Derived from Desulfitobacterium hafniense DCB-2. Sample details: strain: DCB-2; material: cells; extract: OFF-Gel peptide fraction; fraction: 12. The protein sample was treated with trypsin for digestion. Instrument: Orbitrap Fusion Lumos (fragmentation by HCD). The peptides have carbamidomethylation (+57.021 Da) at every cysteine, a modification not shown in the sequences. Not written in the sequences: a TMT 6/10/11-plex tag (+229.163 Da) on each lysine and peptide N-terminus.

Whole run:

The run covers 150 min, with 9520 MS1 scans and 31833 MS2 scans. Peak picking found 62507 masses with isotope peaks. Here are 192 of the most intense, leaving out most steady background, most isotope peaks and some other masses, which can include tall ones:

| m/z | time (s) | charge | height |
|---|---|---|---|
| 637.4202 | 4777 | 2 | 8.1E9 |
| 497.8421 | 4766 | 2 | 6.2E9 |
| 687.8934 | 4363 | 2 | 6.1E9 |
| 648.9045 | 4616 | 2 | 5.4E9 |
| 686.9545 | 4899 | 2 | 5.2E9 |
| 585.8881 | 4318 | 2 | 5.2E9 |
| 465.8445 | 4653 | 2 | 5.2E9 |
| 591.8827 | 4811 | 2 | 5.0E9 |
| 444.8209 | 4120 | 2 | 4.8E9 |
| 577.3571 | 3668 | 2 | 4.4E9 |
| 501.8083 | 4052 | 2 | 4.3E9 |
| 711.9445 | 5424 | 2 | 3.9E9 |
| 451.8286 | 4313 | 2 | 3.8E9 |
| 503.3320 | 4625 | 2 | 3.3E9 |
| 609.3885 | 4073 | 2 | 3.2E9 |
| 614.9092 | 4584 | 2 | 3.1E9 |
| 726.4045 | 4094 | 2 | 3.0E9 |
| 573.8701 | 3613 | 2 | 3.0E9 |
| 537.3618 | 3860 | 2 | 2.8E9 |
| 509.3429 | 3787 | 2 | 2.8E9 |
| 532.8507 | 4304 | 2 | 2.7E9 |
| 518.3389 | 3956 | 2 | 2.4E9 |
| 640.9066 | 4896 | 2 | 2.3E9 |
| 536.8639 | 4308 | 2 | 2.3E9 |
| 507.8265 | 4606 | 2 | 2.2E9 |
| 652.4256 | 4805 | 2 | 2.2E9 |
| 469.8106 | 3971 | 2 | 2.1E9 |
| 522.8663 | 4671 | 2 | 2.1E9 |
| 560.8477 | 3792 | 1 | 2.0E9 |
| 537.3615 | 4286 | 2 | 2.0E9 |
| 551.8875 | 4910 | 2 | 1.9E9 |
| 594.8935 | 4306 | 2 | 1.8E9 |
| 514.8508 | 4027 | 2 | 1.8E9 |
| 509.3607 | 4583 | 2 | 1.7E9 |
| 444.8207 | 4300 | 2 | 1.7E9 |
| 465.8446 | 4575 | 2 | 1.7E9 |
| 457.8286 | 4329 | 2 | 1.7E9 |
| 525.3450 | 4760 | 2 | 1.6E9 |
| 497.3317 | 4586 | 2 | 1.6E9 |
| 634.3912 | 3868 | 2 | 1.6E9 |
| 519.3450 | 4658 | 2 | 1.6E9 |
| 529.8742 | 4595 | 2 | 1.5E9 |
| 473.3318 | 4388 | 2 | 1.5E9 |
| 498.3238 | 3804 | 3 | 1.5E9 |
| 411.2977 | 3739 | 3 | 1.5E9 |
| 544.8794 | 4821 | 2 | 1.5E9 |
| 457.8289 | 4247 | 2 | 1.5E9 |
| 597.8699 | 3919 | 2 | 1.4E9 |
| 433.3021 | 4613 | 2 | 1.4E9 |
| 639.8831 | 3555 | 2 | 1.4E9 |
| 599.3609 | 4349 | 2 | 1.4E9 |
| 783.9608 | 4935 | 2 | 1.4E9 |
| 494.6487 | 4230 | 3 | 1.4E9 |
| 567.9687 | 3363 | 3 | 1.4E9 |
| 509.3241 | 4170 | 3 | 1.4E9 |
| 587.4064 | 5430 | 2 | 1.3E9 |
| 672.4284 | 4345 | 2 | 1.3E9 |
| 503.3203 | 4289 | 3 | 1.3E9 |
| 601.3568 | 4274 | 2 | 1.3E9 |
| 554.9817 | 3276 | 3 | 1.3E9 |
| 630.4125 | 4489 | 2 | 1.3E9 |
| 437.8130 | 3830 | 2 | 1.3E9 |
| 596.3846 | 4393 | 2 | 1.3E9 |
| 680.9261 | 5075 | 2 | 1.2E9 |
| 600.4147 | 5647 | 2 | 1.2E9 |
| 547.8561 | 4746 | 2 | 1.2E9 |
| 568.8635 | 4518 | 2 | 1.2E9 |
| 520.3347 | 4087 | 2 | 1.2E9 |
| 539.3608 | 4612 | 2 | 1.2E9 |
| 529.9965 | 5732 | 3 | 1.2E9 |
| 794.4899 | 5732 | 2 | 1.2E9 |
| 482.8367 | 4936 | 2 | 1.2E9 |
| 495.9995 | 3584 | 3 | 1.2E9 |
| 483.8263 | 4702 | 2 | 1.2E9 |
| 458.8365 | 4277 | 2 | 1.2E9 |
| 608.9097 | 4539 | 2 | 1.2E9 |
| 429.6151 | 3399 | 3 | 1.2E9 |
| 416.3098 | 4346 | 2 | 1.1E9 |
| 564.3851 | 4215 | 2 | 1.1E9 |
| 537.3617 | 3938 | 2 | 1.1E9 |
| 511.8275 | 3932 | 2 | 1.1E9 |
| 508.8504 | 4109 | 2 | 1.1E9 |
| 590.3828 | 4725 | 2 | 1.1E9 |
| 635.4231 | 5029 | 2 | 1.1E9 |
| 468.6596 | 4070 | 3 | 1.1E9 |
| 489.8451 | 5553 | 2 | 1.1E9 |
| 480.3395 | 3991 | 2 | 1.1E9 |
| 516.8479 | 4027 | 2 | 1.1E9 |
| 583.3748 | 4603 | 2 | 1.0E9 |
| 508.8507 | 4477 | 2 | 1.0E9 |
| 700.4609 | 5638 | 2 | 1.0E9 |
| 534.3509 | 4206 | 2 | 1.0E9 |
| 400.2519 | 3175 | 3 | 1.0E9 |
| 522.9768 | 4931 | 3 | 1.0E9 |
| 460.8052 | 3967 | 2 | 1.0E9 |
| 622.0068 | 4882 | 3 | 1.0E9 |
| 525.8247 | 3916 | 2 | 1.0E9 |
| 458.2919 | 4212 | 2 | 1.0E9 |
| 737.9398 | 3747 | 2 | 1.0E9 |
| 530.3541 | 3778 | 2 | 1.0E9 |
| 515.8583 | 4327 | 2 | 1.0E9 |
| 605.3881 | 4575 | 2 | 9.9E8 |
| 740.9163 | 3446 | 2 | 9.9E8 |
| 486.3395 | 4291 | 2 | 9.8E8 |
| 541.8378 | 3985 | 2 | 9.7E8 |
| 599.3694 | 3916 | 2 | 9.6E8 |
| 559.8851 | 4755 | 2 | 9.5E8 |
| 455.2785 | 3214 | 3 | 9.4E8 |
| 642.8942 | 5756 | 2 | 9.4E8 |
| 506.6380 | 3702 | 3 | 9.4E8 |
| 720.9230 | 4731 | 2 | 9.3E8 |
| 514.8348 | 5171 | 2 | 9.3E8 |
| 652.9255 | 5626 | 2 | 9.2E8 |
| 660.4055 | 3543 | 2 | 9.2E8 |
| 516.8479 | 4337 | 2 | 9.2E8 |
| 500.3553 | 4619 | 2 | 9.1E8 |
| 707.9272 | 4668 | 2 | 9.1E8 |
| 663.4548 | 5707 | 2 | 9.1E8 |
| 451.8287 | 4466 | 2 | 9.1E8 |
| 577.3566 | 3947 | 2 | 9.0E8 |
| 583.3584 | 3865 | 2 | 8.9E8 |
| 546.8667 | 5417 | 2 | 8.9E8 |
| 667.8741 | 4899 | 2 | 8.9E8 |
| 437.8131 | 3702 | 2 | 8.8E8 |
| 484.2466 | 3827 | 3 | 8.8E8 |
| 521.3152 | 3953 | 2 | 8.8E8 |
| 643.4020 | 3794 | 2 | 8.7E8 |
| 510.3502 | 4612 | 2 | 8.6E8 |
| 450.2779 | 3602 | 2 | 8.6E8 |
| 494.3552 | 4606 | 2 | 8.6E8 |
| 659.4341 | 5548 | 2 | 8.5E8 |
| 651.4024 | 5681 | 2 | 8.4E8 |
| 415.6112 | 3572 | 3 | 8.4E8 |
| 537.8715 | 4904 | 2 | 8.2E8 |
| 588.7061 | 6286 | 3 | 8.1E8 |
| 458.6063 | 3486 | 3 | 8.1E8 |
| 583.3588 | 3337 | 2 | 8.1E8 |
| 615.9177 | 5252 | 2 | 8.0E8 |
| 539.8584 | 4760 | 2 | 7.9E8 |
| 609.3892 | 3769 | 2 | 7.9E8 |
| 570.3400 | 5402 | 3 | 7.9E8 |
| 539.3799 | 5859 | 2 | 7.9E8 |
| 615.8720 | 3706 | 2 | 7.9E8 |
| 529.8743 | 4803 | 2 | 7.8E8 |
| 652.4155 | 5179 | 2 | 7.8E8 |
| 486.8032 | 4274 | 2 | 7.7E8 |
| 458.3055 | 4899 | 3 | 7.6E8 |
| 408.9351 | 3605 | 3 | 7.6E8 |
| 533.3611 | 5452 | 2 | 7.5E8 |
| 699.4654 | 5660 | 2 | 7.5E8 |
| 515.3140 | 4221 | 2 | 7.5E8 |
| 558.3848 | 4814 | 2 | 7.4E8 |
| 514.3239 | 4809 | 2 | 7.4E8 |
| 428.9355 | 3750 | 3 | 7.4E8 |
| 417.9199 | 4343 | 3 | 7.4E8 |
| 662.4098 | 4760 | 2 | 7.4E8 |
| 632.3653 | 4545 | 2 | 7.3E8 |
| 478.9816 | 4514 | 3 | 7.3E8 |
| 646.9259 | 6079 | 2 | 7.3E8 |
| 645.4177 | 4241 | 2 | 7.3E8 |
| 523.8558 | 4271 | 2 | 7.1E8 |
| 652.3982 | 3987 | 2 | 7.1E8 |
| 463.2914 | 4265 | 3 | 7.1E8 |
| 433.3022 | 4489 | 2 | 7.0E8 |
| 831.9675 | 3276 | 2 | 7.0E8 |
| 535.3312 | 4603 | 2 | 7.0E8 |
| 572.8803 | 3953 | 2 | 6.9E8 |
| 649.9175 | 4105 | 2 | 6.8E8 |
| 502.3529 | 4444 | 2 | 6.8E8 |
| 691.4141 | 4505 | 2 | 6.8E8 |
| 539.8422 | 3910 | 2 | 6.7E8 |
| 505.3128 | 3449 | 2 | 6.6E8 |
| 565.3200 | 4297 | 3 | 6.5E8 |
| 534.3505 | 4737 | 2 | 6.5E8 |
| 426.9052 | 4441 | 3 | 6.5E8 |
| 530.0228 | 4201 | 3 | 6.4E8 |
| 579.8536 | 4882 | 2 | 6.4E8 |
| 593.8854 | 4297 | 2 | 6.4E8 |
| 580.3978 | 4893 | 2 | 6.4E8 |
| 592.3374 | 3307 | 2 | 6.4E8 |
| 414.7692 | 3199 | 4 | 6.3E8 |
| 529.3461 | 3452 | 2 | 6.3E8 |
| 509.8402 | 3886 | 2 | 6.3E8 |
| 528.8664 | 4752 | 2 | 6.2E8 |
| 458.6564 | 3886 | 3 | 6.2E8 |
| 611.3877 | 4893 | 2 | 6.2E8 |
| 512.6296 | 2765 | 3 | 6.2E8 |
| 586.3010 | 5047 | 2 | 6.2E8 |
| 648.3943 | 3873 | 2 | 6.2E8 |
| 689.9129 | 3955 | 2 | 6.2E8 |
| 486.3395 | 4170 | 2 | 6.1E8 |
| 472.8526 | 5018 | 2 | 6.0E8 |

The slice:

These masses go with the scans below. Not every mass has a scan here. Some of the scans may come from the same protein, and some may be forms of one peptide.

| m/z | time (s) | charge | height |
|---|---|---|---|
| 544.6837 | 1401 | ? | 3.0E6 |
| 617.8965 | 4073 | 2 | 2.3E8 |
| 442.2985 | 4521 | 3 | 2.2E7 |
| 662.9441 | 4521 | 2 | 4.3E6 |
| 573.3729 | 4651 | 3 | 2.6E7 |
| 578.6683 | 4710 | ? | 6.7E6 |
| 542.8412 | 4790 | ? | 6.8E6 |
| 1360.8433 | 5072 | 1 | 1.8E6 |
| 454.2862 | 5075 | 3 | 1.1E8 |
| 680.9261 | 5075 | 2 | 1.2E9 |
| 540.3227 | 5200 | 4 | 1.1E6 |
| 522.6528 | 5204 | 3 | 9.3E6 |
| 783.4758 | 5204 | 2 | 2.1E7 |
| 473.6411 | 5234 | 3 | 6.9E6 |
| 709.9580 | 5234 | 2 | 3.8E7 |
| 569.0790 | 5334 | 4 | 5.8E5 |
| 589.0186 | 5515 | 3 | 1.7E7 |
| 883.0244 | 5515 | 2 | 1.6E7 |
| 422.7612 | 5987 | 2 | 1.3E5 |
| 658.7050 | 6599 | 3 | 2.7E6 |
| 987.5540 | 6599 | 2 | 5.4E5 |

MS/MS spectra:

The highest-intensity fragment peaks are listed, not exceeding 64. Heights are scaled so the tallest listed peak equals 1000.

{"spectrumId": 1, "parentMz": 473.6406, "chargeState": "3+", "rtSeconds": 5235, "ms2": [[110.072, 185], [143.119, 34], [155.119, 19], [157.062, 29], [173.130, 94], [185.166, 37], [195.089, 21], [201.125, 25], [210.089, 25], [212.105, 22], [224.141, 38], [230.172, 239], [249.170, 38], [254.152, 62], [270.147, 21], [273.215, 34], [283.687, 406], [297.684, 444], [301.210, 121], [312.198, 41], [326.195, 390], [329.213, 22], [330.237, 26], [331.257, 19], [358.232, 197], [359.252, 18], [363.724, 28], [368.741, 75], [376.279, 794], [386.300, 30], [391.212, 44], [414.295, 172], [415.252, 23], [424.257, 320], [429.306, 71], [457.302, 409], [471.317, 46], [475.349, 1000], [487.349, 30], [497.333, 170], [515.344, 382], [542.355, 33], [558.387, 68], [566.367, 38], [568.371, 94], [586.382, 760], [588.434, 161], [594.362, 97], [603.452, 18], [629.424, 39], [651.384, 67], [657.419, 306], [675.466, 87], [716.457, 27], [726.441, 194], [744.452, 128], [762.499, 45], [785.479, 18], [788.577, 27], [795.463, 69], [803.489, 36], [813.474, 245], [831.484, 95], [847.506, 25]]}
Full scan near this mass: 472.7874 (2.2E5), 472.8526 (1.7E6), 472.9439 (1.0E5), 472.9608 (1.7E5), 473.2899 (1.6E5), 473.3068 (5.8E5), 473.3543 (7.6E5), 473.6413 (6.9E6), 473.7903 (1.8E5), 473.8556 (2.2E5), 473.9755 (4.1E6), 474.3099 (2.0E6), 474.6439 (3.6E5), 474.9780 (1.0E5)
Peak annotations:
* 173.130 = int SL-CO
* 201.125 = int SL
* 230.172 = tag ion
* 273.215 = a1
* 301.210 = b1
* 359.252 = y1-NH3
* 376.279 = y1
* 386.300 = a2
* 414.295 = b2
* 475.349 = y2
* 487.349 = a3
* 497.333 = b3-H2O
* 515.344 = b3
* 558.387 = a4
* 568.371 = b4-H2O
* 586.382 = b4
* 588.434 = y3
* 629.424 = a5
* 657.419 = b5
* 675.466 = y4
* 716.457 = a6
* 726.441 = b6-H2O
* 744.452 = b6
* 762.499 = y5
* 803.489 = a7
* 813.474 = b7-H2O
* 831.484 = b7
Top candidate: ALTAASSLVK 99%
Source protein: NADH-quinone oxidoreductase subunit N (nuoN, B8FRJ7)

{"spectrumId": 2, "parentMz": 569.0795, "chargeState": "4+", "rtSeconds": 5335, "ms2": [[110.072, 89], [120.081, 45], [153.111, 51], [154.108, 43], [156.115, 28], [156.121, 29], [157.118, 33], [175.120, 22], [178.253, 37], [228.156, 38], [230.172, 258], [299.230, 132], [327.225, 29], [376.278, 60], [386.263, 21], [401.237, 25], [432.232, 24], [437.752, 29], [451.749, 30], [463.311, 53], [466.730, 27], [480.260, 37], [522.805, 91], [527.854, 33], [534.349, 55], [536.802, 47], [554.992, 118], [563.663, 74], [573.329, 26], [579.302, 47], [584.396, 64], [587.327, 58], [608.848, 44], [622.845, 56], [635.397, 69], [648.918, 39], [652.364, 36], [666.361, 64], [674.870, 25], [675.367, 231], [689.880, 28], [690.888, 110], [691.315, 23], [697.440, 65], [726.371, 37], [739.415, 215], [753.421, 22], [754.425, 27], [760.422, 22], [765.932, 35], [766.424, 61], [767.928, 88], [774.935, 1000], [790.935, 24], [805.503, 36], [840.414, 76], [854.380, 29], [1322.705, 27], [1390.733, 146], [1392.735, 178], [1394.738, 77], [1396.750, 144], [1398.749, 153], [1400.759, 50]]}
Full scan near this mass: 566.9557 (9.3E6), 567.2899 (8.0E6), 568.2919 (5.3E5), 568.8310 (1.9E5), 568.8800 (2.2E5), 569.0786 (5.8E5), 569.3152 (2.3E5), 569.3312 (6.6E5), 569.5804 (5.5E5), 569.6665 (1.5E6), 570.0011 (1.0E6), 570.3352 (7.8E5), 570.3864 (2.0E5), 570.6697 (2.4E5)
Peak annotations:
* 110.072 = H immonium
* 120.081 = F immonium
* 175.120 = y1
* 230.172 = tag ion
* 432.232 = b2
* 527.854 = y8(2+)
* 579.302 = b3
* 584.396 = y9(2+)
* 648.918 = y10(2+)
* 697.440 = y7
* 726.371 = b4
* 840.414 = b5
Top candidate: DSFFNHEIKPVIVGGR 90%
Source protein: Pyruvate:ferredoxin oxidoreductase (Dhaf_0054, B8FY18)

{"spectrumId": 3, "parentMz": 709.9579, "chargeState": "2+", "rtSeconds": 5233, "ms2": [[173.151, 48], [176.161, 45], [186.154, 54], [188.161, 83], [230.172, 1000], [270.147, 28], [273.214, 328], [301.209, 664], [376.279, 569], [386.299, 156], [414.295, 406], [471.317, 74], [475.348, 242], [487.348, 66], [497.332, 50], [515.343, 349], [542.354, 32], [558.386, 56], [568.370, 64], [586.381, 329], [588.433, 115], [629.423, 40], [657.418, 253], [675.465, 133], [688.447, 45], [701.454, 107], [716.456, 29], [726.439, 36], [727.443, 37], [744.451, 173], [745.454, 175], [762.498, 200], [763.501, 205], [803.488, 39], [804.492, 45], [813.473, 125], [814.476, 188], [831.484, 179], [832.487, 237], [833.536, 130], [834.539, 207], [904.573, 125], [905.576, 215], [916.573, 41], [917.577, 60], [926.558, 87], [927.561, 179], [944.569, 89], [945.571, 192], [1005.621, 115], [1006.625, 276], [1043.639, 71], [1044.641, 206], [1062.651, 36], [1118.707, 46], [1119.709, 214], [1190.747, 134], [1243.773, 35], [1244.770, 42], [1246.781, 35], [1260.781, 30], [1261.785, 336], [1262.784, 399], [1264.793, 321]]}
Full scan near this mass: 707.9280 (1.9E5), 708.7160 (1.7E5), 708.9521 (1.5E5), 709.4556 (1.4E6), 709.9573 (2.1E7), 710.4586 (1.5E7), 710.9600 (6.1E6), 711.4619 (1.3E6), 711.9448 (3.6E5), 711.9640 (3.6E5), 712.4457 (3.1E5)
Same neutral mass as scan 1, at another charge and at about the same time. The peaks in common include that scan's b5, b6, b7, y1, y2, y3, y4 and y5.
Peak annotations:
* 230.172 = tag ion
* 273.214 = a1
* 301.209 = b1
* 376.279 = y1
* 386.299 = a2
* 414.295 = b2
* 475.348 = y2
* 487.348 = a3
* 497.332 = b3-H2O
* 515.343 = b3
* 558.386 = a4
* 568.370 = b4-H2O
* 586.381 = b4
* 588.433 = y3
* 629.423 = a5
* 657.418 = b5
* 675.465 = y4
* 716.456 = a6
* 726.439 = b6-H2O
* 744.451 = b6
* 762.498 = y5
* 803.488 = a7
* 813.473 = b7-H2O
* 831.484 = b7
* 833.536 = y6
* 904.573 = y7
* 916.573 = a8
* 926.558 = b8-H2O
* 944.569 = b8
* 1005.621 = y8
* 1043.639 = b9
* 1118.707 = y9
Top candidate: ALTAASSLVK 99%
Source protein: NADH-quinone oxidoreductase subunit N (nuoN, B8FRJ7)

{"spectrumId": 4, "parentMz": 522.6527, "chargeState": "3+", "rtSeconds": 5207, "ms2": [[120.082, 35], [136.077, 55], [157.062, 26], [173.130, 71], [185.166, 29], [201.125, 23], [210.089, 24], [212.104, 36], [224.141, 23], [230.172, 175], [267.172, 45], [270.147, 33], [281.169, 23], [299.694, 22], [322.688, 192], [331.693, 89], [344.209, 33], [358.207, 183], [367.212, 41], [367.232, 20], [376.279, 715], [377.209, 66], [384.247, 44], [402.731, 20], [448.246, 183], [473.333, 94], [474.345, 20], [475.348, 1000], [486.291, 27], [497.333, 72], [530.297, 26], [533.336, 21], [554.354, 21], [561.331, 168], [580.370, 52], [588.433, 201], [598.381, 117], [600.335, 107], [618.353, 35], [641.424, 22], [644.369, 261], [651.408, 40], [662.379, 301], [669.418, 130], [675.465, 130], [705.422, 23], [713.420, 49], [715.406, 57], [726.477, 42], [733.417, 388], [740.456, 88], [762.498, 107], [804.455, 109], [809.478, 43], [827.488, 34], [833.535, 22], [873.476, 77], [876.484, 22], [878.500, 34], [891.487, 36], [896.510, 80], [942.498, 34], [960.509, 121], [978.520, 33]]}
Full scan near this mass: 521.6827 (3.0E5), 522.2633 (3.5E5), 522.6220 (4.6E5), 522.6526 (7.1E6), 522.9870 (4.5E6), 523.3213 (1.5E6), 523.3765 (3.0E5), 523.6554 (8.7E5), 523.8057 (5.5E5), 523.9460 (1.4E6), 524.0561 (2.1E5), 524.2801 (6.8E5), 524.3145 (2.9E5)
Against scan 3, the neutral mass is about 147.04 Da heavier. The peaks in common include that scan's y1, y2, y3, y4, y5 and y6. Shifted by that mass: that scan's b1 to 448.246 (b2 here), b2 to 561.331 (b3 here), b3 to 662.379 (b4 here), b4 to 733.417 (b5 here), b5 to 804.455 (b6 here).
Peak annotations:
* 173.130 = int SL-CO
* 201.125 = int SL
* 230.172 = tag ion
* 376.279 = y1
* 377.209 = b1
* 384.247 = b2-CH4SO
* 448.246 = b2
* 475.348 = y2
* 497.333 = b3-CH4SO
* 533.336 = a3
* 561.331 = b3
* 588.433 = y3
* 598.381 = b4-CH4SO
* 644.369 = b4-H2O
* 662.379 = b4
* 669.418 = b5-CH4SO
* 675.465 = y4
* 705.422 = a5
* 715.406 = b5-H2O
* 733.417 = b5
* 740.456 = b6-CH4SO
* 762.498 = y5
* 804.455 = b6
* 827.488 = b7-CH4SO
* 833.535 = y6
* 873.476 = b7-H2O
* 891.487 = b7
* 960.509 = b8-H2O
* 978.520 = b8
Top candidate: M[Oxidation]ALTAASSLVK 99%
Source protein: NADH-quinone oxidoreductase subunit N (nuoN, B8FRJ7)

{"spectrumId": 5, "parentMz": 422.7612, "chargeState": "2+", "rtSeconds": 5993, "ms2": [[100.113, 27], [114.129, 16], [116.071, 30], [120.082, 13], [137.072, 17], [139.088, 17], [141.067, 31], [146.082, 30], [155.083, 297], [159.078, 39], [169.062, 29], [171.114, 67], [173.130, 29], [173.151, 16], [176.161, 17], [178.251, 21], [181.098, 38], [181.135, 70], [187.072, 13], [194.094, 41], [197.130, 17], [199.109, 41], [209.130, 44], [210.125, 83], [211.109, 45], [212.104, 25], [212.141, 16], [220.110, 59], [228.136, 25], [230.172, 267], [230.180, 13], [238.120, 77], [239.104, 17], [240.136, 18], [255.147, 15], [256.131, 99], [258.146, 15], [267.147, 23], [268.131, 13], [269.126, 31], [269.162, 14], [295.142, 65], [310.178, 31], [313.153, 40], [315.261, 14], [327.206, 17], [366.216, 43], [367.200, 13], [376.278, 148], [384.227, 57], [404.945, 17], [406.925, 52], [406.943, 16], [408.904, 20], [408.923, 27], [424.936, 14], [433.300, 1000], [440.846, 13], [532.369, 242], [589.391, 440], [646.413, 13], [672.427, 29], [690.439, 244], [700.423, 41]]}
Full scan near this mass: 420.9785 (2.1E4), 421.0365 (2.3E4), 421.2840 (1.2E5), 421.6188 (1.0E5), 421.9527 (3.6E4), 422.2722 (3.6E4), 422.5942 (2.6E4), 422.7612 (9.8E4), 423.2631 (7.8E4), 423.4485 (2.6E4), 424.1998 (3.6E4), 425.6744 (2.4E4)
Peak annotations: none
Top candidate: no reliable match

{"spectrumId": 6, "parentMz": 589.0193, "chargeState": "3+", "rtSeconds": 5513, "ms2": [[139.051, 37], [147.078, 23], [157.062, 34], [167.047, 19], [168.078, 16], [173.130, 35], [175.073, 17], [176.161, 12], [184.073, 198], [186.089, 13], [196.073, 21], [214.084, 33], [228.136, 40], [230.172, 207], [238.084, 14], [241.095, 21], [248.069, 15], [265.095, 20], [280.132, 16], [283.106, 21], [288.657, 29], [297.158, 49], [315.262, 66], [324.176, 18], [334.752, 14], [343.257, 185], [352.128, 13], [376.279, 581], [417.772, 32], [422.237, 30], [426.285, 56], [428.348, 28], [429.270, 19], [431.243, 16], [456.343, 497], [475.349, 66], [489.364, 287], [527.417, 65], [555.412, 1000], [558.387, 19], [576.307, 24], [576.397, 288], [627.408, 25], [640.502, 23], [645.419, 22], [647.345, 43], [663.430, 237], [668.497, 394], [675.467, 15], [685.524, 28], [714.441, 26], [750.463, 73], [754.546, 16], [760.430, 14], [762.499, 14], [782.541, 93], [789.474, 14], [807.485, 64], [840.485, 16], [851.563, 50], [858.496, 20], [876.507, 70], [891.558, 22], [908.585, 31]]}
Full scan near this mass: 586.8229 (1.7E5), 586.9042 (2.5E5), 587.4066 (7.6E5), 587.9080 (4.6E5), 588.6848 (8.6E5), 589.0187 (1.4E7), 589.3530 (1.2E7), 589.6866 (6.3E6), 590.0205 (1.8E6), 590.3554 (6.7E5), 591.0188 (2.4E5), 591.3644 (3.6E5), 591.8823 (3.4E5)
Relative to scan 4, the neutral mass is about 199.10 Da heavier. Shared peaks include that scan's y1, y2, y4 and y5. Shifted by that mass: scan 4's b1 to 576.307 (b3 here), b2 to 647.345 (b4 here), b3 to 760.430 (b5 here).
Peak annotations:
* 230.172 = tag ion
* 376.279 = y1
* 429.270 = b2
* 475.349 = y2
* 576.307 = b3
* 647.345 = b4
* 675.467 = y4
* 760.430 = b5
* 762.499 = y5
Top candidate: AQM[Oxidation]ALTAASSLVK 90%
Source protein: NADH-quinone oxidoreductase subunit N (nuoN, B8FRJ7)

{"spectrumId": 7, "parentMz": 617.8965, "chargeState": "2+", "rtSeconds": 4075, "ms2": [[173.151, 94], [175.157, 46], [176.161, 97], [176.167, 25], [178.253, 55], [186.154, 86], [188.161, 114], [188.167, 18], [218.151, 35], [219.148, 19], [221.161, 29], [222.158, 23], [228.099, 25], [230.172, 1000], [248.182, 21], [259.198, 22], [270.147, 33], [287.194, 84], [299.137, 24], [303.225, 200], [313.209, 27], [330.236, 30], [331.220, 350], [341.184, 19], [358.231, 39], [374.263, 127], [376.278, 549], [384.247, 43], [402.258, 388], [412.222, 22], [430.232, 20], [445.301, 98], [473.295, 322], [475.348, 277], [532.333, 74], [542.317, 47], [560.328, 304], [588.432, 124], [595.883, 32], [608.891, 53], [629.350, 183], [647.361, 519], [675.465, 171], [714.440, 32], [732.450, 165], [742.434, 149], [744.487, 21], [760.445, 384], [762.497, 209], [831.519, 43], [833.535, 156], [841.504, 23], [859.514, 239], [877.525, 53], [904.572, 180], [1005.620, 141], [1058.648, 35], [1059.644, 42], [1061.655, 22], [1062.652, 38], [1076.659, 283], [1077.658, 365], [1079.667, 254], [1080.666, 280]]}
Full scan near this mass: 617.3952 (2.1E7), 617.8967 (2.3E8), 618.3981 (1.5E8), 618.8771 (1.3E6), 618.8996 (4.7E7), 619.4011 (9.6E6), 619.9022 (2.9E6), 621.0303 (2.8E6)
Against scan 1, the neutral mass is about 184.12 Da lighter. The peaks in common include scan 1's y1, y2, y3, y4 and y5. Moved by the same mass: that scan's b3 to 331.220 (b1 here), b4 to 402.258 (b2 here), b5 to 473.295 (b3 here), b6 to 560.328 (b4 here), b7 to 647.361 (b5 here).
Peak annotations:
* 230.172 = tag ion
* 303.225 = a1
* 331.220 = b1
* 374.263 = a2
* 376.278 = y1
* 384.247 = b2-H2O
* 402.258 = b2
* 445.301 = a3
* 473.295 = b3
* 475.348 = y2
* 532.333 = a4
* 542.317 = b4-H2O
* 560.328 = b4
* 588.432 = y3
* 608.891 = precursor-H2O(2+)
* 629.350 = b5-H2O
* 647.361 = b5
* 675.465 = y4
* 732.450 = a6
* 742.434 = b6-H2O
* 744.487 = y5-H2O
* 760.445 = b6
* 762.497 = y5
* 831.519 = a7
* 833.535 = y6
* 841.504 = b7-H2O
* 859.514 = b7
* 904.572 = y7
Top candidate: TAASSLVK 99%
Source protein: NADH-quinone oxidoreductase subunit N (nuoN, B8FRJ7)

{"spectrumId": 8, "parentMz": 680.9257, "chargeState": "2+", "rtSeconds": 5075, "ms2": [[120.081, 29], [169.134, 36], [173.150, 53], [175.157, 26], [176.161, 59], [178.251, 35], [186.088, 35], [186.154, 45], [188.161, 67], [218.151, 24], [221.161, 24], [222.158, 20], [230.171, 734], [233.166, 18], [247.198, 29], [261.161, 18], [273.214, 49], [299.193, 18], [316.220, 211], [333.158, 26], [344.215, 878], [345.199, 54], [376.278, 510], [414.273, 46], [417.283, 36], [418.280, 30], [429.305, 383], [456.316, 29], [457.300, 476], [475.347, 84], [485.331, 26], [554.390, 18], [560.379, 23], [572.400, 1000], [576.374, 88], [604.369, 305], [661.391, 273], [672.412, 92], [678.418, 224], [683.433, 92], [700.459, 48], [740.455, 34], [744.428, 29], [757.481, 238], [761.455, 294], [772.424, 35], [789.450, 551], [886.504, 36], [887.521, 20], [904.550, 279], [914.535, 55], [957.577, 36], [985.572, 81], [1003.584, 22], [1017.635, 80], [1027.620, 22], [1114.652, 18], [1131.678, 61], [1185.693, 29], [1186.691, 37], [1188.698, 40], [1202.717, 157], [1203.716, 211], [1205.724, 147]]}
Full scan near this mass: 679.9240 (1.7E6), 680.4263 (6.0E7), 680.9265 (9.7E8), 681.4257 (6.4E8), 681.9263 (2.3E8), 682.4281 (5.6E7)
Peak annotations:
* 120.081 = F immonium
* 186.088 = int GQ
* 230.171 = tag ion
* 233.166 = int IF-CO
* 261.161 = int IF
* 316.220 = a1
* 333.158 = int FGQ
* 344.215 = b1
* 376.278 = y1
* 429.305 = a2
* 457.300 = b2
* 475.347 = y2
* 554.390 = y3-H2O
* 572.400 = y3
* 576.374 = a3
* 604.369 = b3
* 661.391 = b4
* 672.412 = precursor-NH3(2+)
* 683.433 = y4-NH3
* 700.459 = y4
* 740.455 = y5-NH3
* 757.481 = y5
* 761.455 = a5
* 772.424 = b5-NH3
* 789.450 = b5
* 886.504 = b6
* 887.521 = y6-NH3
* 904.550 = y6
* 957.577 = a7
* 985.572 = b7
* 1017.635 = y7
Top candidate: NIFGQPVK 99%
Source protein: Pyruvate:ferredoxin oxidoreductase (Dhaf_0054, B8FY18)

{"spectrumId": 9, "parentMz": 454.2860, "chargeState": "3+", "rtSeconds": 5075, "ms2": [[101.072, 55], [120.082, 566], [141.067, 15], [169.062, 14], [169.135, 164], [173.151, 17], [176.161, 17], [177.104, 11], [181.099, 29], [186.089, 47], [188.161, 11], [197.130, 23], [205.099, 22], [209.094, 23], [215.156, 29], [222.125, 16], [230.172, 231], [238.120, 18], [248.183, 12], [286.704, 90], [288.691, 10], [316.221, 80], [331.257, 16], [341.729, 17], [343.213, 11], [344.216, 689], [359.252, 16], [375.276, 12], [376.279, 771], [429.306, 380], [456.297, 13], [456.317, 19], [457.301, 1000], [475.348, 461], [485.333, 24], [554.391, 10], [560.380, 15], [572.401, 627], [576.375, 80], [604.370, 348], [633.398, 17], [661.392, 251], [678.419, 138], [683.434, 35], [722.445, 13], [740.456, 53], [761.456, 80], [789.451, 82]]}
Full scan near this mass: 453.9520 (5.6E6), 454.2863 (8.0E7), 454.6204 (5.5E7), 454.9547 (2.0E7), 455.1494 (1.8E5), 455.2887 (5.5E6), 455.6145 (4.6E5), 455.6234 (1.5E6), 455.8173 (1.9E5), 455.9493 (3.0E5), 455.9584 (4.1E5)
Same neutral mass as scan 8, in a different charge state and at about the same time. Recurring here: that scan's b1, b2, b3, b4, b5, y1, y2 and y3.
Peak annotations:
* 101.072 = Q immonium
* 120.082 = F immonium
* 169.135 = int PV-CO
* 177.104 = int FG-CO
* 186.089 = int GQ
* 197.130 = int PV
* 205.099 = int FG
* 230.172 = tag ion
* 286.704 = y3(2+)
* 316.221 = a1
* 344.216 = b1
* 359.252 = y1-NH3
* 376.279 = y1
* 429.306 = a2
* 457.301 = b2
* 475.348 = y2
* 554.391 = y3-H2O
* 572.401 = y3
* 576.375 = a3
* 604.370 = b3
* 633.398 = a4
* 661.392 = b4
* 683.434 = y4-NH3
* 740.456 = y5-NH3
* 761.456 = a5
* 789.451 = b5
Top candidate: NIFGQPVK 99%
Source protein: Pyruvate:ferredoxin oxidoreductase (Dhaf_0054, B8FY18)

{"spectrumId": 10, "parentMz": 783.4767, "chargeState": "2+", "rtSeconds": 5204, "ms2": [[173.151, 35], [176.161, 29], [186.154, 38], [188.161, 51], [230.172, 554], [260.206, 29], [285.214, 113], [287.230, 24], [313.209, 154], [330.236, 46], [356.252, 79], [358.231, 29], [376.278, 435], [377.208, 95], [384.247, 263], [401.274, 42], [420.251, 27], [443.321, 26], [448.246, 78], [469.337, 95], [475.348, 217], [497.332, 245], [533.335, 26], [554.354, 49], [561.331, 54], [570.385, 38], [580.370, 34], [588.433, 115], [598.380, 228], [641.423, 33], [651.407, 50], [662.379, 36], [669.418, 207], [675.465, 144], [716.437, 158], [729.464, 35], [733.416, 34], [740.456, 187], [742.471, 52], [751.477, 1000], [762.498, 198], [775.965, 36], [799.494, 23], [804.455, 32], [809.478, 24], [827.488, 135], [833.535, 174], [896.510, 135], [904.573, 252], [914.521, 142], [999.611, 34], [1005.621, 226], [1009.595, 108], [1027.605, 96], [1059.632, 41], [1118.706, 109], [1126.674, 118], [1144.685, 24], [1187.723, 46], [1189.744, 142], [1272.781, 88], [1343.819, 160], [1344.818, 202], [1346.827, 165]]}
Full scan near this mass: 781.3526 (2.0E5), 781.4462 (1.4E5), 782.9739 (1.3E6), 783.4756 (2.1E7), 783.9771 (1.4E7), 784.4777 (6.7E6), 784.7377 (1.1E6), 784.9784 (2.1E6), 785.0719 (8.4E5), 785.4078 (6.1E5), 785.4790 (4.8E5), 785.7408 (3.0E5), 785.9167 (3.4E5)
The same neutral mass as scan 4, at another charge and at about the same time. Recurring here: that scan's b5, b6, y1, y2, y3, y4, y5 and y6.
Peak annotations:
* 230.172 = tag ion
* 376.278 = y1
* 377.208 = b1
* 384.247 = b2-CH4SO
* 420.251 = a2
* 448.246 = b2
* 475.348 = y2
* 497.332 = b3-CH4SO
* 533.335 = a3
* 561.331 = b3
* 588.433 = y3
* 598.380 = b4-CH4SO
* 662.379 = b4
* 669.418 = b5-CH4SO
* 675.465 = y4
* 733.416 = b5
* 740.456 = b6-CH4SO
* 751.477 = precursor-CH4SO(2+)
* 762.498 = y5
* 804.455 = b6
* 827.488 = b7-CH4SO
* 833.535 = y6
* 904.573 = y7
* 914.521 = b8-CH4SO
* 1005.621 = y8
* 1027.605 = b9-CH4SO
* 1118.706 = y9
* 1126.674 = b10-CH4SO
* 1189.744 = y10
Top candidate: M[Oxidation]ALTAASSLVK 99%
Source protein: NADH-quinone oxidoreductase subunit N (nuoN, B8FRJ7)

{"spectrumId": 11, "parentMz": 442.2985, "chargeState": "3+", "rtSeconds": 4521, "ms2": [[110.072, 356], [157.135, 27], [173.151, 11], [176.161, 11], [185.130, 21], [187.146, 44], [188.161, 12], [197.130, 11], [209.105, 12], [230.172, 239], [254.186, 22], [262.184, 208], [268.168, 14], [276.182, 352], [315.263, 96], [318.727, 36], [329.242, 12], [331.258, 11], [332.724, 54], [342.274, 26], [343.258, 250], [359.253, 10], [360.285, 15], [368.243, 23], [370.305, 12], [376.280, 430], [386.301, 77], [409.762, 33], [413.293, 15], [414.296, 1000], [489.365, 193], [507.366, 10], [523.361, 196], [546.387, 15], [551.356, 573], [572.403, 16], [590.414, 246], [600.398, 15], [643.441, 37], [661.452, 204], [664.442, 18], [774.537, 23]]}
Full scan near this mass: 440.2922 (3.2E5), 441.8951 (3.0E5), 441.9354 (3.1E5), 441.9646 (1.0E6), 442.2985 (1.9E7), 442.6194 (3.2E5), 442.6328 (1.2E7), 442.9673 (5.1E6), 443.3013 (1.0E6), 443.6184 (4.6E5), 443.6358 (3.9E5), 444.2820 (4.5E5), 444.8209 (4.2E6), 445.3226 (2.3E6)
Peak annotations:
* 110.072 = H immonium
* 157.135 = int LA-CO
* 185.130 = int LA
* 209.105 = int AH
* 230.172 = tag ion
* 276.182 = b3(2+)
* 315.263 = a1
* 332.724 = b4(2+)
* 343.258 = b1
* 359.253 = y1-NH3
* 368.243 = b5(2+)
* 376.280 = y1
* 386.301 = a2
* 409.762 = b6-H2O(2+)
* 414.296 = b2
* 489.365 = y2
* 523.361 = a3
* 551.356 = b3
* 572.403 = y3-H2O
* 590.414 = y3
* 643.441 = y4-H2O
* 661.452 = y4
* 664.442 = b4
* 774.537 = y5
Top candidate: IAHLATIK 99%
Source protein: Pyruvate:ferredoxin oxidoreductase (Dhaf_0054, B8FY18)

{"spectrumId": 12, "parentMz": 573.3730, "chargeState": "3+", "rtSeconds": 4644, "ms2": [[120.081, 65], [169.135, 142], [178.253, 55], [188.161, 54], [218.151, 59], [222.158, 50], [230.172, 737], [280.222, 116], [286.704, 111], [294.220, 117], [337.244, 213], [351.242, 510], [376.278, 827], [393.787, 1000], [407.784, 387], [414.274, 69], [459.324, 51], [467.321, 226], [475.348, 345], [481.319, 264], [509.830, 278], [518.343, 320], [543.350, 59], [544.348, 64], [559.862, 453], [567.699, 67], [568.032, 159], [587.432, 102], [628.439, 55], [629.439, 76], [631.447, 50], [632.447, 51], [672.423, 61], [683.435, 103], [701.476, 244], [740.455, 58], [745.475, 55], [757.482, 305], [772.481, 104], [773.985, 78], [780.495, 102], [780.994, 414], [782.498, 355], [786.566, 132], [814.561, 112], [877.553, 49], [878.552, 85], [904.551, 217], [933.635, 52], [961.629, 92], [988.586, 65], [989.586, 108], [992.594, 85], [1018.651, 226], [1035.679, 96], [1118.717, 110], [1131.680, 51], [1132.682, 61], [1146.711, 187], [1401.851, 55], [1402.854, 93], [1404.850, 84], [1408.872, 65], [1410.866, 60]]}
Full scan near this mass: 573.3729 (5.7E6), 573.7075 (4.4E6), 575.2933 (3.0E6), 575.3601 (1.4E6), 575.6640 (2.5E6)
Compared with scan 8, this peptide measures about 357.26 Da heavier. Shared peaks include that scan's y1, y2, y5 and y6. Shifted by that mass: scan 8's b1 to 701.476 (b2 here), b2 to 814.561 (b3 here), b3 to 961.629 (b4 here), b4 to 1018.651 (b5 here), b5 to 1146.711 (b6 here).
Peak annotations:
* 120.081 = F immonium
* 230.172 = tag ion
* 286.704 = y3(2+)
* 294.220 = b1(2+)
* 351.242 = b2(2+)
* 376.278 = y1
* 407.784 = b3(2+)
* 475.348 = y2
* 481.319 = b4(2+)
* 509.830 = b5(2+)
* 567.699 = precursor-NH3(3+)
* 587.432 = b1
* 683.435 = y4-NH3
* 701.476 = b2
* 740.455 = y5-NH3
* 757.482 = y5
* 786.566 = a3
* 814.561 = b3
* 904.551 = y6
* 933.635 = a4
* 961.629 = b4
* 1018.651 = b5
* 1118.717 = a6
* 1131.680 = y8
* 1132.682 = y8 iso1
* 1146.711 = b6
Top candidate: KNIFGQPVK 99%
Source protein: Pyruvate:ferredoxin oxidoreductase (Dhaf_0054, B8FY18)

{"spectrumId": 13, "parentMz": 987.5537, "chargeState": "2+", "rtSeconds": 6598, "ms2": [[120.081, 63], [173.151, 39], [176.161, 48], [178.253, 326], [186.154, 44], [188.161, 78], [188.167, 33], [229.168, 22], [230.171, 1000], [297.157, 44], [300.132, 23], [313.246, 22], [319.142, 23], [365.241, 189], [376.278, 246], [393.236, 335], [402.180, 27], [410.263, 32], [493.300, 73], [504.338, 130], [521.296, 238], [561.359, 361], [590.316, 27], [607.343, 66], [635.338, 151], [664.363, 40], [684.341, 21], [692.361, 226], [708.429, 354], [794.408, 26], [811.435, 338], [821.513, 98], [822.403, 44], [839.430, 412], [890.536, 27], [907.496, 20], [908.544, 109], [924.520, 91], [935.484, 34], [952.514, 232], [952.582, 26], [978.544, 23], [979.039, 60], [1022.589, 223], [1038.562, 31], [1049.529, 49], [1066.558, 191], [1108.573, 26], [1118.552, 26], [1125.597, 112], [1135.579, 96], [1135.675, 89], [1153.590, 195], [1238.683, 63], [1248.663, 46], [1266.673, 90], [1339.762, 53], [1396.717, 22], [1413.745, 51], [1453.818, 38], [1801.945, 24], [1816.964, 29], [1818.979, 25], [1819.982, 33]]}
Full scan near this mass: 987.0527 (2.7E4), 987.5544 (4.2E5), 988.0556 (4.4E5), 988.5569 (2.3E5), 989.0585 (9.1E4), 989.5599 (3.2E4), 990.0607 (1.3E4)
Peak annotations:
* 120.081 = F immonium
* 230.171 = tag ion
* 300.132 = int QNG
* 319.142 = int NGF
* 365.241 = a1
* 376.278 = y1
* 393.236 = b1
* 493.300 = a2
* 504.338 = y2
* 521.296 = b2
* 561.359 = y3
* 607.343 = a3
* 635.338 = b3
* 664.363 = a4
* 692.361 = b4
* 708.429 = y4
* 811.435 = a5
* 821.513 = y5
* 822.403 = b5-NH3
* 839.430 = b5
* 890.536 = y6-H2O
* 908.544 = y6
* 924.520 = a6
* 935.484 = b6-NH3
* 952.514 = b6
* 978.544 = precursor-H2O(2+)
* 979.039 = precursor-NH3(2+)
* 1022.589 = y7
* 1038.562 = a7
* 1049.529 = b7-NH3
* 1066.558 = b7
* 1125.597 = a8
* 1135.579 = b8-H2O
* 1135.675 = y8
* 1153.590 = b8
* 1238.683 = a9
* 1248.663 = b9-H2O
* 1266.673 = b9
* 1339.762 = y10
* 1396.717 = b10-NH3
* 1413.745 = b10
* 1453.818 = y11
Top candidate: YQNGFINSIFGQK 99%
Source protein: Uncharacterized protein (Dhaf_0992, B8FYG5)

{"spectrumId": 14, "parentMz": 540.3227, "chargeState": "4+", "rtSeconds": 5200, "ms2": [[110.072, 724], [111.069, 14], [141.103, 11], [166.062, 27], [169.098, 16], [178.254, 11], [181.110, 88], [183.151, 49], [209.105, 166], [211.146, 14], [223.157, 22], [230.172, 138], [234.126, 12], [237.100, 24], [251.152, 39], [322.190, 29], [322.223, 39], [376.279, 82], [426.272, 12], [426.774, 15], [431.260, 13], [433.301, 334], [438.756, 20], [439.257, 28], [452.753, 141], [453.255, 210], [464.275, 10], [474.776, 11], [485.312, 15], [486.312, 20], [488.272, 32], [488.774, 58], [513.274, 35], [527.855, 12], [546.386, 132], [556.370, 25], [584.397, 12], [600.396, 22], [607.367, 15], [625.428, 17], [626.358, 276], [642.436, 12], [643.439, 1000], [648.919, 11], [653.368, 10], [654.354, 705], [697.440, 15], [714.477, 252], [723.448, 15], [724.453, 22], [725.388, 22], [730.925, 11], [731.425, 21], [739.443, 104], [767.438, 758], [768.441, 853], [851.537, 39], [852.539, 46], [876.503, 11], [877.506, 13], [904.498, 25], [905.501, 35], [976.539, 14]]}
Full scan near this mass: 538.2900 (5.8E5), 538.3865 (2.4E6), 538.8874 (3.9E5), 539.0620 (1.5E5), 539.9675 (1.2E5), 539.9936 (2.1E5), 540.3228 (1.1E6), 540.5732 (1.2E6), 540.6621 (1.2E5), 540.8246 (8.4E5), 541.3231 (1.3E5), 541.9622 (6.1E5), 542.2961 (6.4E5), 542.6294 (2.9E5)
Against scan 2, this peptide measures about 115.03 Da lighter. The peaks in common include scan 2's y7, y8(2+), y9(2+) and y10(2+). Moved by the same mass: scan 2's b3 to 464.275 (b2 here), b5 to 725.388 (b4 here).
Peak annotations:
* 110.072 = H immonium
* 230.172 = tag ion
* 464.275 = b2
* 527.855 = y8(2+)
* 584.397 = y9(2+)
* 648.919 = y10(2+)
* 697.440 = y7
* 725.388 = b4
* 731.425 = b8(2+)
* 877.506 = b11-NH3(2+)
Top candidate: SFFNHEIKPVIVGGR 80%
Source protein: Pyruvate:ferredoxin oxidoreductase (Dhaf_0054, B8FY18), if the peptide is right

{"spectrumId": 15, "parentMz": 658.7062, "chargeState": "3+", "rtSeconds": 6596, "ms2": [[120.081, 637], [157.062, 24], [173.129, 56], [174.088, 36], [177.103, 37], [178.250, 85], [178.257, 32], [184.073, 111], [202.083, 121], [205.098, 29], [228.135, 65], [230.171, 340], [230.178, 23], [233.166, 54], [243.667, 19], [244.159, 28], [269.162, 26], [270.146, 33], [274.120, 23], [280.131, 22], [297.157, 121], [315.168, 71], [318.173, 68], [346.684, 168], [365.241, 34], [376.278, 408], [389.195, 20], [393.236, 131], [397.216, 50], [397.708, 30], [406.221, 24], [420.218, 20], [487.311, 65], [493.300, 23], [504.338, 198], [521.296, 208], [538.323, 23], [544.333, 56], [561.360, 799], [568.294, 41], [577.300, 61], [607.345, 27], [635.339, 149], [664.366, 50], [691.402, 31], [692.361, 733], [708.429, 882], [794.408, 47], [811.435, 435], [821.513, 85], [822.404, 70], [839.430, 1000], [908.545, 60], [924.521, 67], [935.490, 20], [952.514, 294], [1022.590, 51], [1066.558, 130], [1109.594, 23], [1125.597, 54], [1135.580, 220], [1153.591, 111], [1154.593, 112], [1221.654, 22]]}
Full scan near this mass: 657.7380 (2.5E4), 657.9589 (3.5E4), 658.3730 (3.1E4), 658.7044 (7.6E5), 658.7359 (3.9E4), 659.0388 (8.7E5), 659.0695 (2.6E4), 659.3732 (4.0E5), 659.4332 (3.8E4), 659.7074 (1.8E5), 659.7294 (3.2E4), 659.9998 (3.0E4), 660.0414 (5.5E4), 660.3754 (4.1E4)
Same neutral mass as scan 13, at another charge and at about the same time. Shared peaks include scan 13's b8, y1, y2, y3, y4, y5, y6 and y7.
Peak annotations:
* 120.081 = F immonium
* 174.088 = int NS-CO
* 177.103 = int GF-CO
* 184.073 = int NS-H2O
* 202.083 = int NS
* 205.098 = int GF
* 228.135 = int IN
* 230.171 = tag ion
* 244.159 = y2-NH3(2+)
* 297.157 = int INS-H2O
* 315.168 = int INS
* 365.241 = a1
* 376.278 = y1
* 393.236 = b1
* 487.311 = y2-NH3
* 493.300 = a2
* 504.338 = y2
* 521.296 = b2
* 544.333 = y3-NH3
* 561.360 = y3
* 607.345 = a3
* 635.339 = b3
* 664.366 = a4
* 691.402 = y4-NH3
* 692.361 = b4
* 708.429 = y4
* 811.435 = a5
* 821.513 = y5
* 822.404 = b5-NH3
* 839.430 = b5
* 908.545 = y6
* 924.521 = a6
* 935.490 = b6-NH3
* 952.514 = b6
* 1022.590 = y7
* 1066.558 = b7
* 1125.597 = a8
* 1135.580 = b8-H2O
* 1153.591 = b8
* 1154.593 = b8 iso1
Top candidate: YQNGFINSIFGQK 99%
Source protein: Uncharacterized protein (Dhaf_0992, B8FYG5)

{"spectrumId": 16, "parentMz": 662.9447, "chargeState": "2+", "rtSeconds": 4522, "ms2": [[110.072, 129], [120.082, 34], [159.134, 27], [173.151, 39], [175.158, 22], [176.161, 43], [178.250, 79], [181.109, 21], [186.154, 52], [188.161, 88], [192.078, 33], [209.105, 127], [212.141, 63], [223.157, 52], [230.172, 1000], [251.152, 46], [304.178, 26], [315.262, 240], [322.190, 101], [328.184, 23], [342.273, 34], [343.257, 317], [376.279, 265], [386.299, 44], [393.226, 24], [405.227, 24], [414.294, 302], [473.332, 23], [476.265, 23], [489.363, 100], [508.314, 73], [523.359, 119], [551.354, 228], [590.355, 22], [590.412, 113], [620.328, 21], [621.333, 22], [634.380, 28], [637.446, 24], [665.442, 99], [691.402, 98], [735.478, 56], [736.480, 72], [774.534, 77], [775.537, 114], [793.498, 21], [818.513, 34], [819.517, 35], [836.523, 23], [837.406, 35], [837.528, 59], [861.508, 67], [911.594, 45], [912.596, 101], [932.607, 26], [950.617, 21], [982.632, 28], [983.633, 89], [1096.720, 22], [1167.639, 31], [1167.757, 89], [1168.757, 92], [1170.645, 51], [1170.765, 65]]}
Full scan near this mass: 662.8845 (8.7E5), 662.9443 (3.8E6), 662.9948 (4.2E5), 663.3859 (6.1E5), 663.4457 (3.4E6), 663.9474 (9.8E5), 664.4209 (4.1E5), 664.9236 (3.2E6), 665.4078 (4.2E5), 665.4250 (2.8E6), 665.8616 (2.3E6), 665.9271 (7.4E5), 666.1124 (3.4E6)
The same neutral mass as scan 11, at another charge and at about the same time. The peaks in common include that scan's b1, b2, b3, y1, y2, y3 and y5.
Peak annotations:
* 110.072 = H immonium
* 230.172 = tag ion
* 315.262 = a1
* 322.190 = int AHL
* 343.257 = b1
* 376.279 = y1
* 386.299 = a2
* 393.226 = int AHLA
* 414.294 = b2
* 489.363 = y2
* 523.359 = a3
* 551.354 = b3
* 590.412 = y3
* 735.478 = b5
* 774.534 = y5
* 818.513 = b6-H2O
* 819.517 = b6-H2O iso1
* 836.523 = b6
* 911.594 = y6
* 982.632 = y7
Top candidate: IAHLATIK 99%
Source protein: Pyruvate:ferredoxin oxidoreductase (Dhaf_0054, B8FY18)

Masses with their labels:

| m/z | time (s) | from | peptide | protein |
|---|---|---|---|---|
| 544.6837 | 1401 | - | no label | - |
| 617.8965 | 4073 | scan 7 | TAASSLVK | nuoN |
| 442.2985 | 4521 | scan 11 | IAHLATIK | Pyruvate:ferredoxin oxidoreductase (B8FY18) |
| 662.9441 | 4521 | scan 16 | IAHLATIK | Pyruvate:ferredoxin oxidoreductase (B8FY18) |
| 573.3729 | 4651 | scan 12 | KNIFGQPVK | Pyruvate:ferredoxin oxidoreductase (B8FY18) |
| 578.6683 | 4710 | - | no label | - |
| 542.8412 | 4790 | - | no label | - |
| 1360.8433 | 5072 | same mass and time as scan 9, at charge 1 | NIFGQPVK | Pyruvate:ferredoxin oxidoreductase (B8FY18) |
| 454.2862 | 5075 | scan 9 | NIFGQPVK | Pyruvate:ferredoxin oxidoreductase (B8FY18) |
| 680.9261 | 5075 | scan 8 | NIFGQPVK | Pyruvate:ferredoxin oxidoreductase (B8FY18) |
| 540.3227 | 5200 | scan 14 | SFFNHEIKPVIVGGR (uncertain) | Pyruvate:ferredoxin oxidoreductase (B8FY18), if the peptide is right |
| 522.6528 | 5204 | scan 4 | M[Oxidation]ALTAASSLVK | nuoN |
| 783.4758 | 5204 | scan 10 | M[Oxidation]ALTAASSLVK | nuoN |
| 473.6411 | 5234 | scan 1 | ALTAASSLVK | nuoN |
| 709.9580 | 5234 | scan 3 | ALTAASSLVK | nuoN |
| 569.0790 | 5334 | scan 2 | DSFFNHEIKPVIVGGR | Pyruvate:ferredoxin oxidoreductase (B8FY18) |
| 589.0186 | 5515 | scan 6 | AQM[Oxidation]ALTAASSLVK | nuoN |
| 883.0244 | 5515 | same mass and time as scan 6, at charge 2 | AQM[Oxidation]ALTAASSLVK | nuoN |
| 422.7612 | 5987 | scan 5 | no label | - |
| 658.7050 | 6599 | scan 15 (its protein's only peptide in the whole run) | YQNGFINSIFGQK | Uncharacterized protein (B8FYG5) (rests on one peptide) |
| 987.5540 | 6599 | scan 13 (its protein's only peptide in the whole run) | YQNGFINSIFGQK | Uncharacterized protein (B8FYG5) (rests on one peptide) |

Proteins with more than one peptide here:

- Scans 1, 3, 4, 6, 7 and 10: 4 peptides of NADH-quinone oxidoreductase subunit N (nuoN, B8FRJ7). These scans cover residues 484-496 of its 496 residues.
- Scans 2, 8, 9, 11, 12 and 16: 4 peptides of Pyruvate:ferredoxin oxidoreductase (Dhaf_0054, B8FY18). These scans cover residues 48-56, 154-161 and 345-360 of its 1176 residues. Scan 14 may belong here too.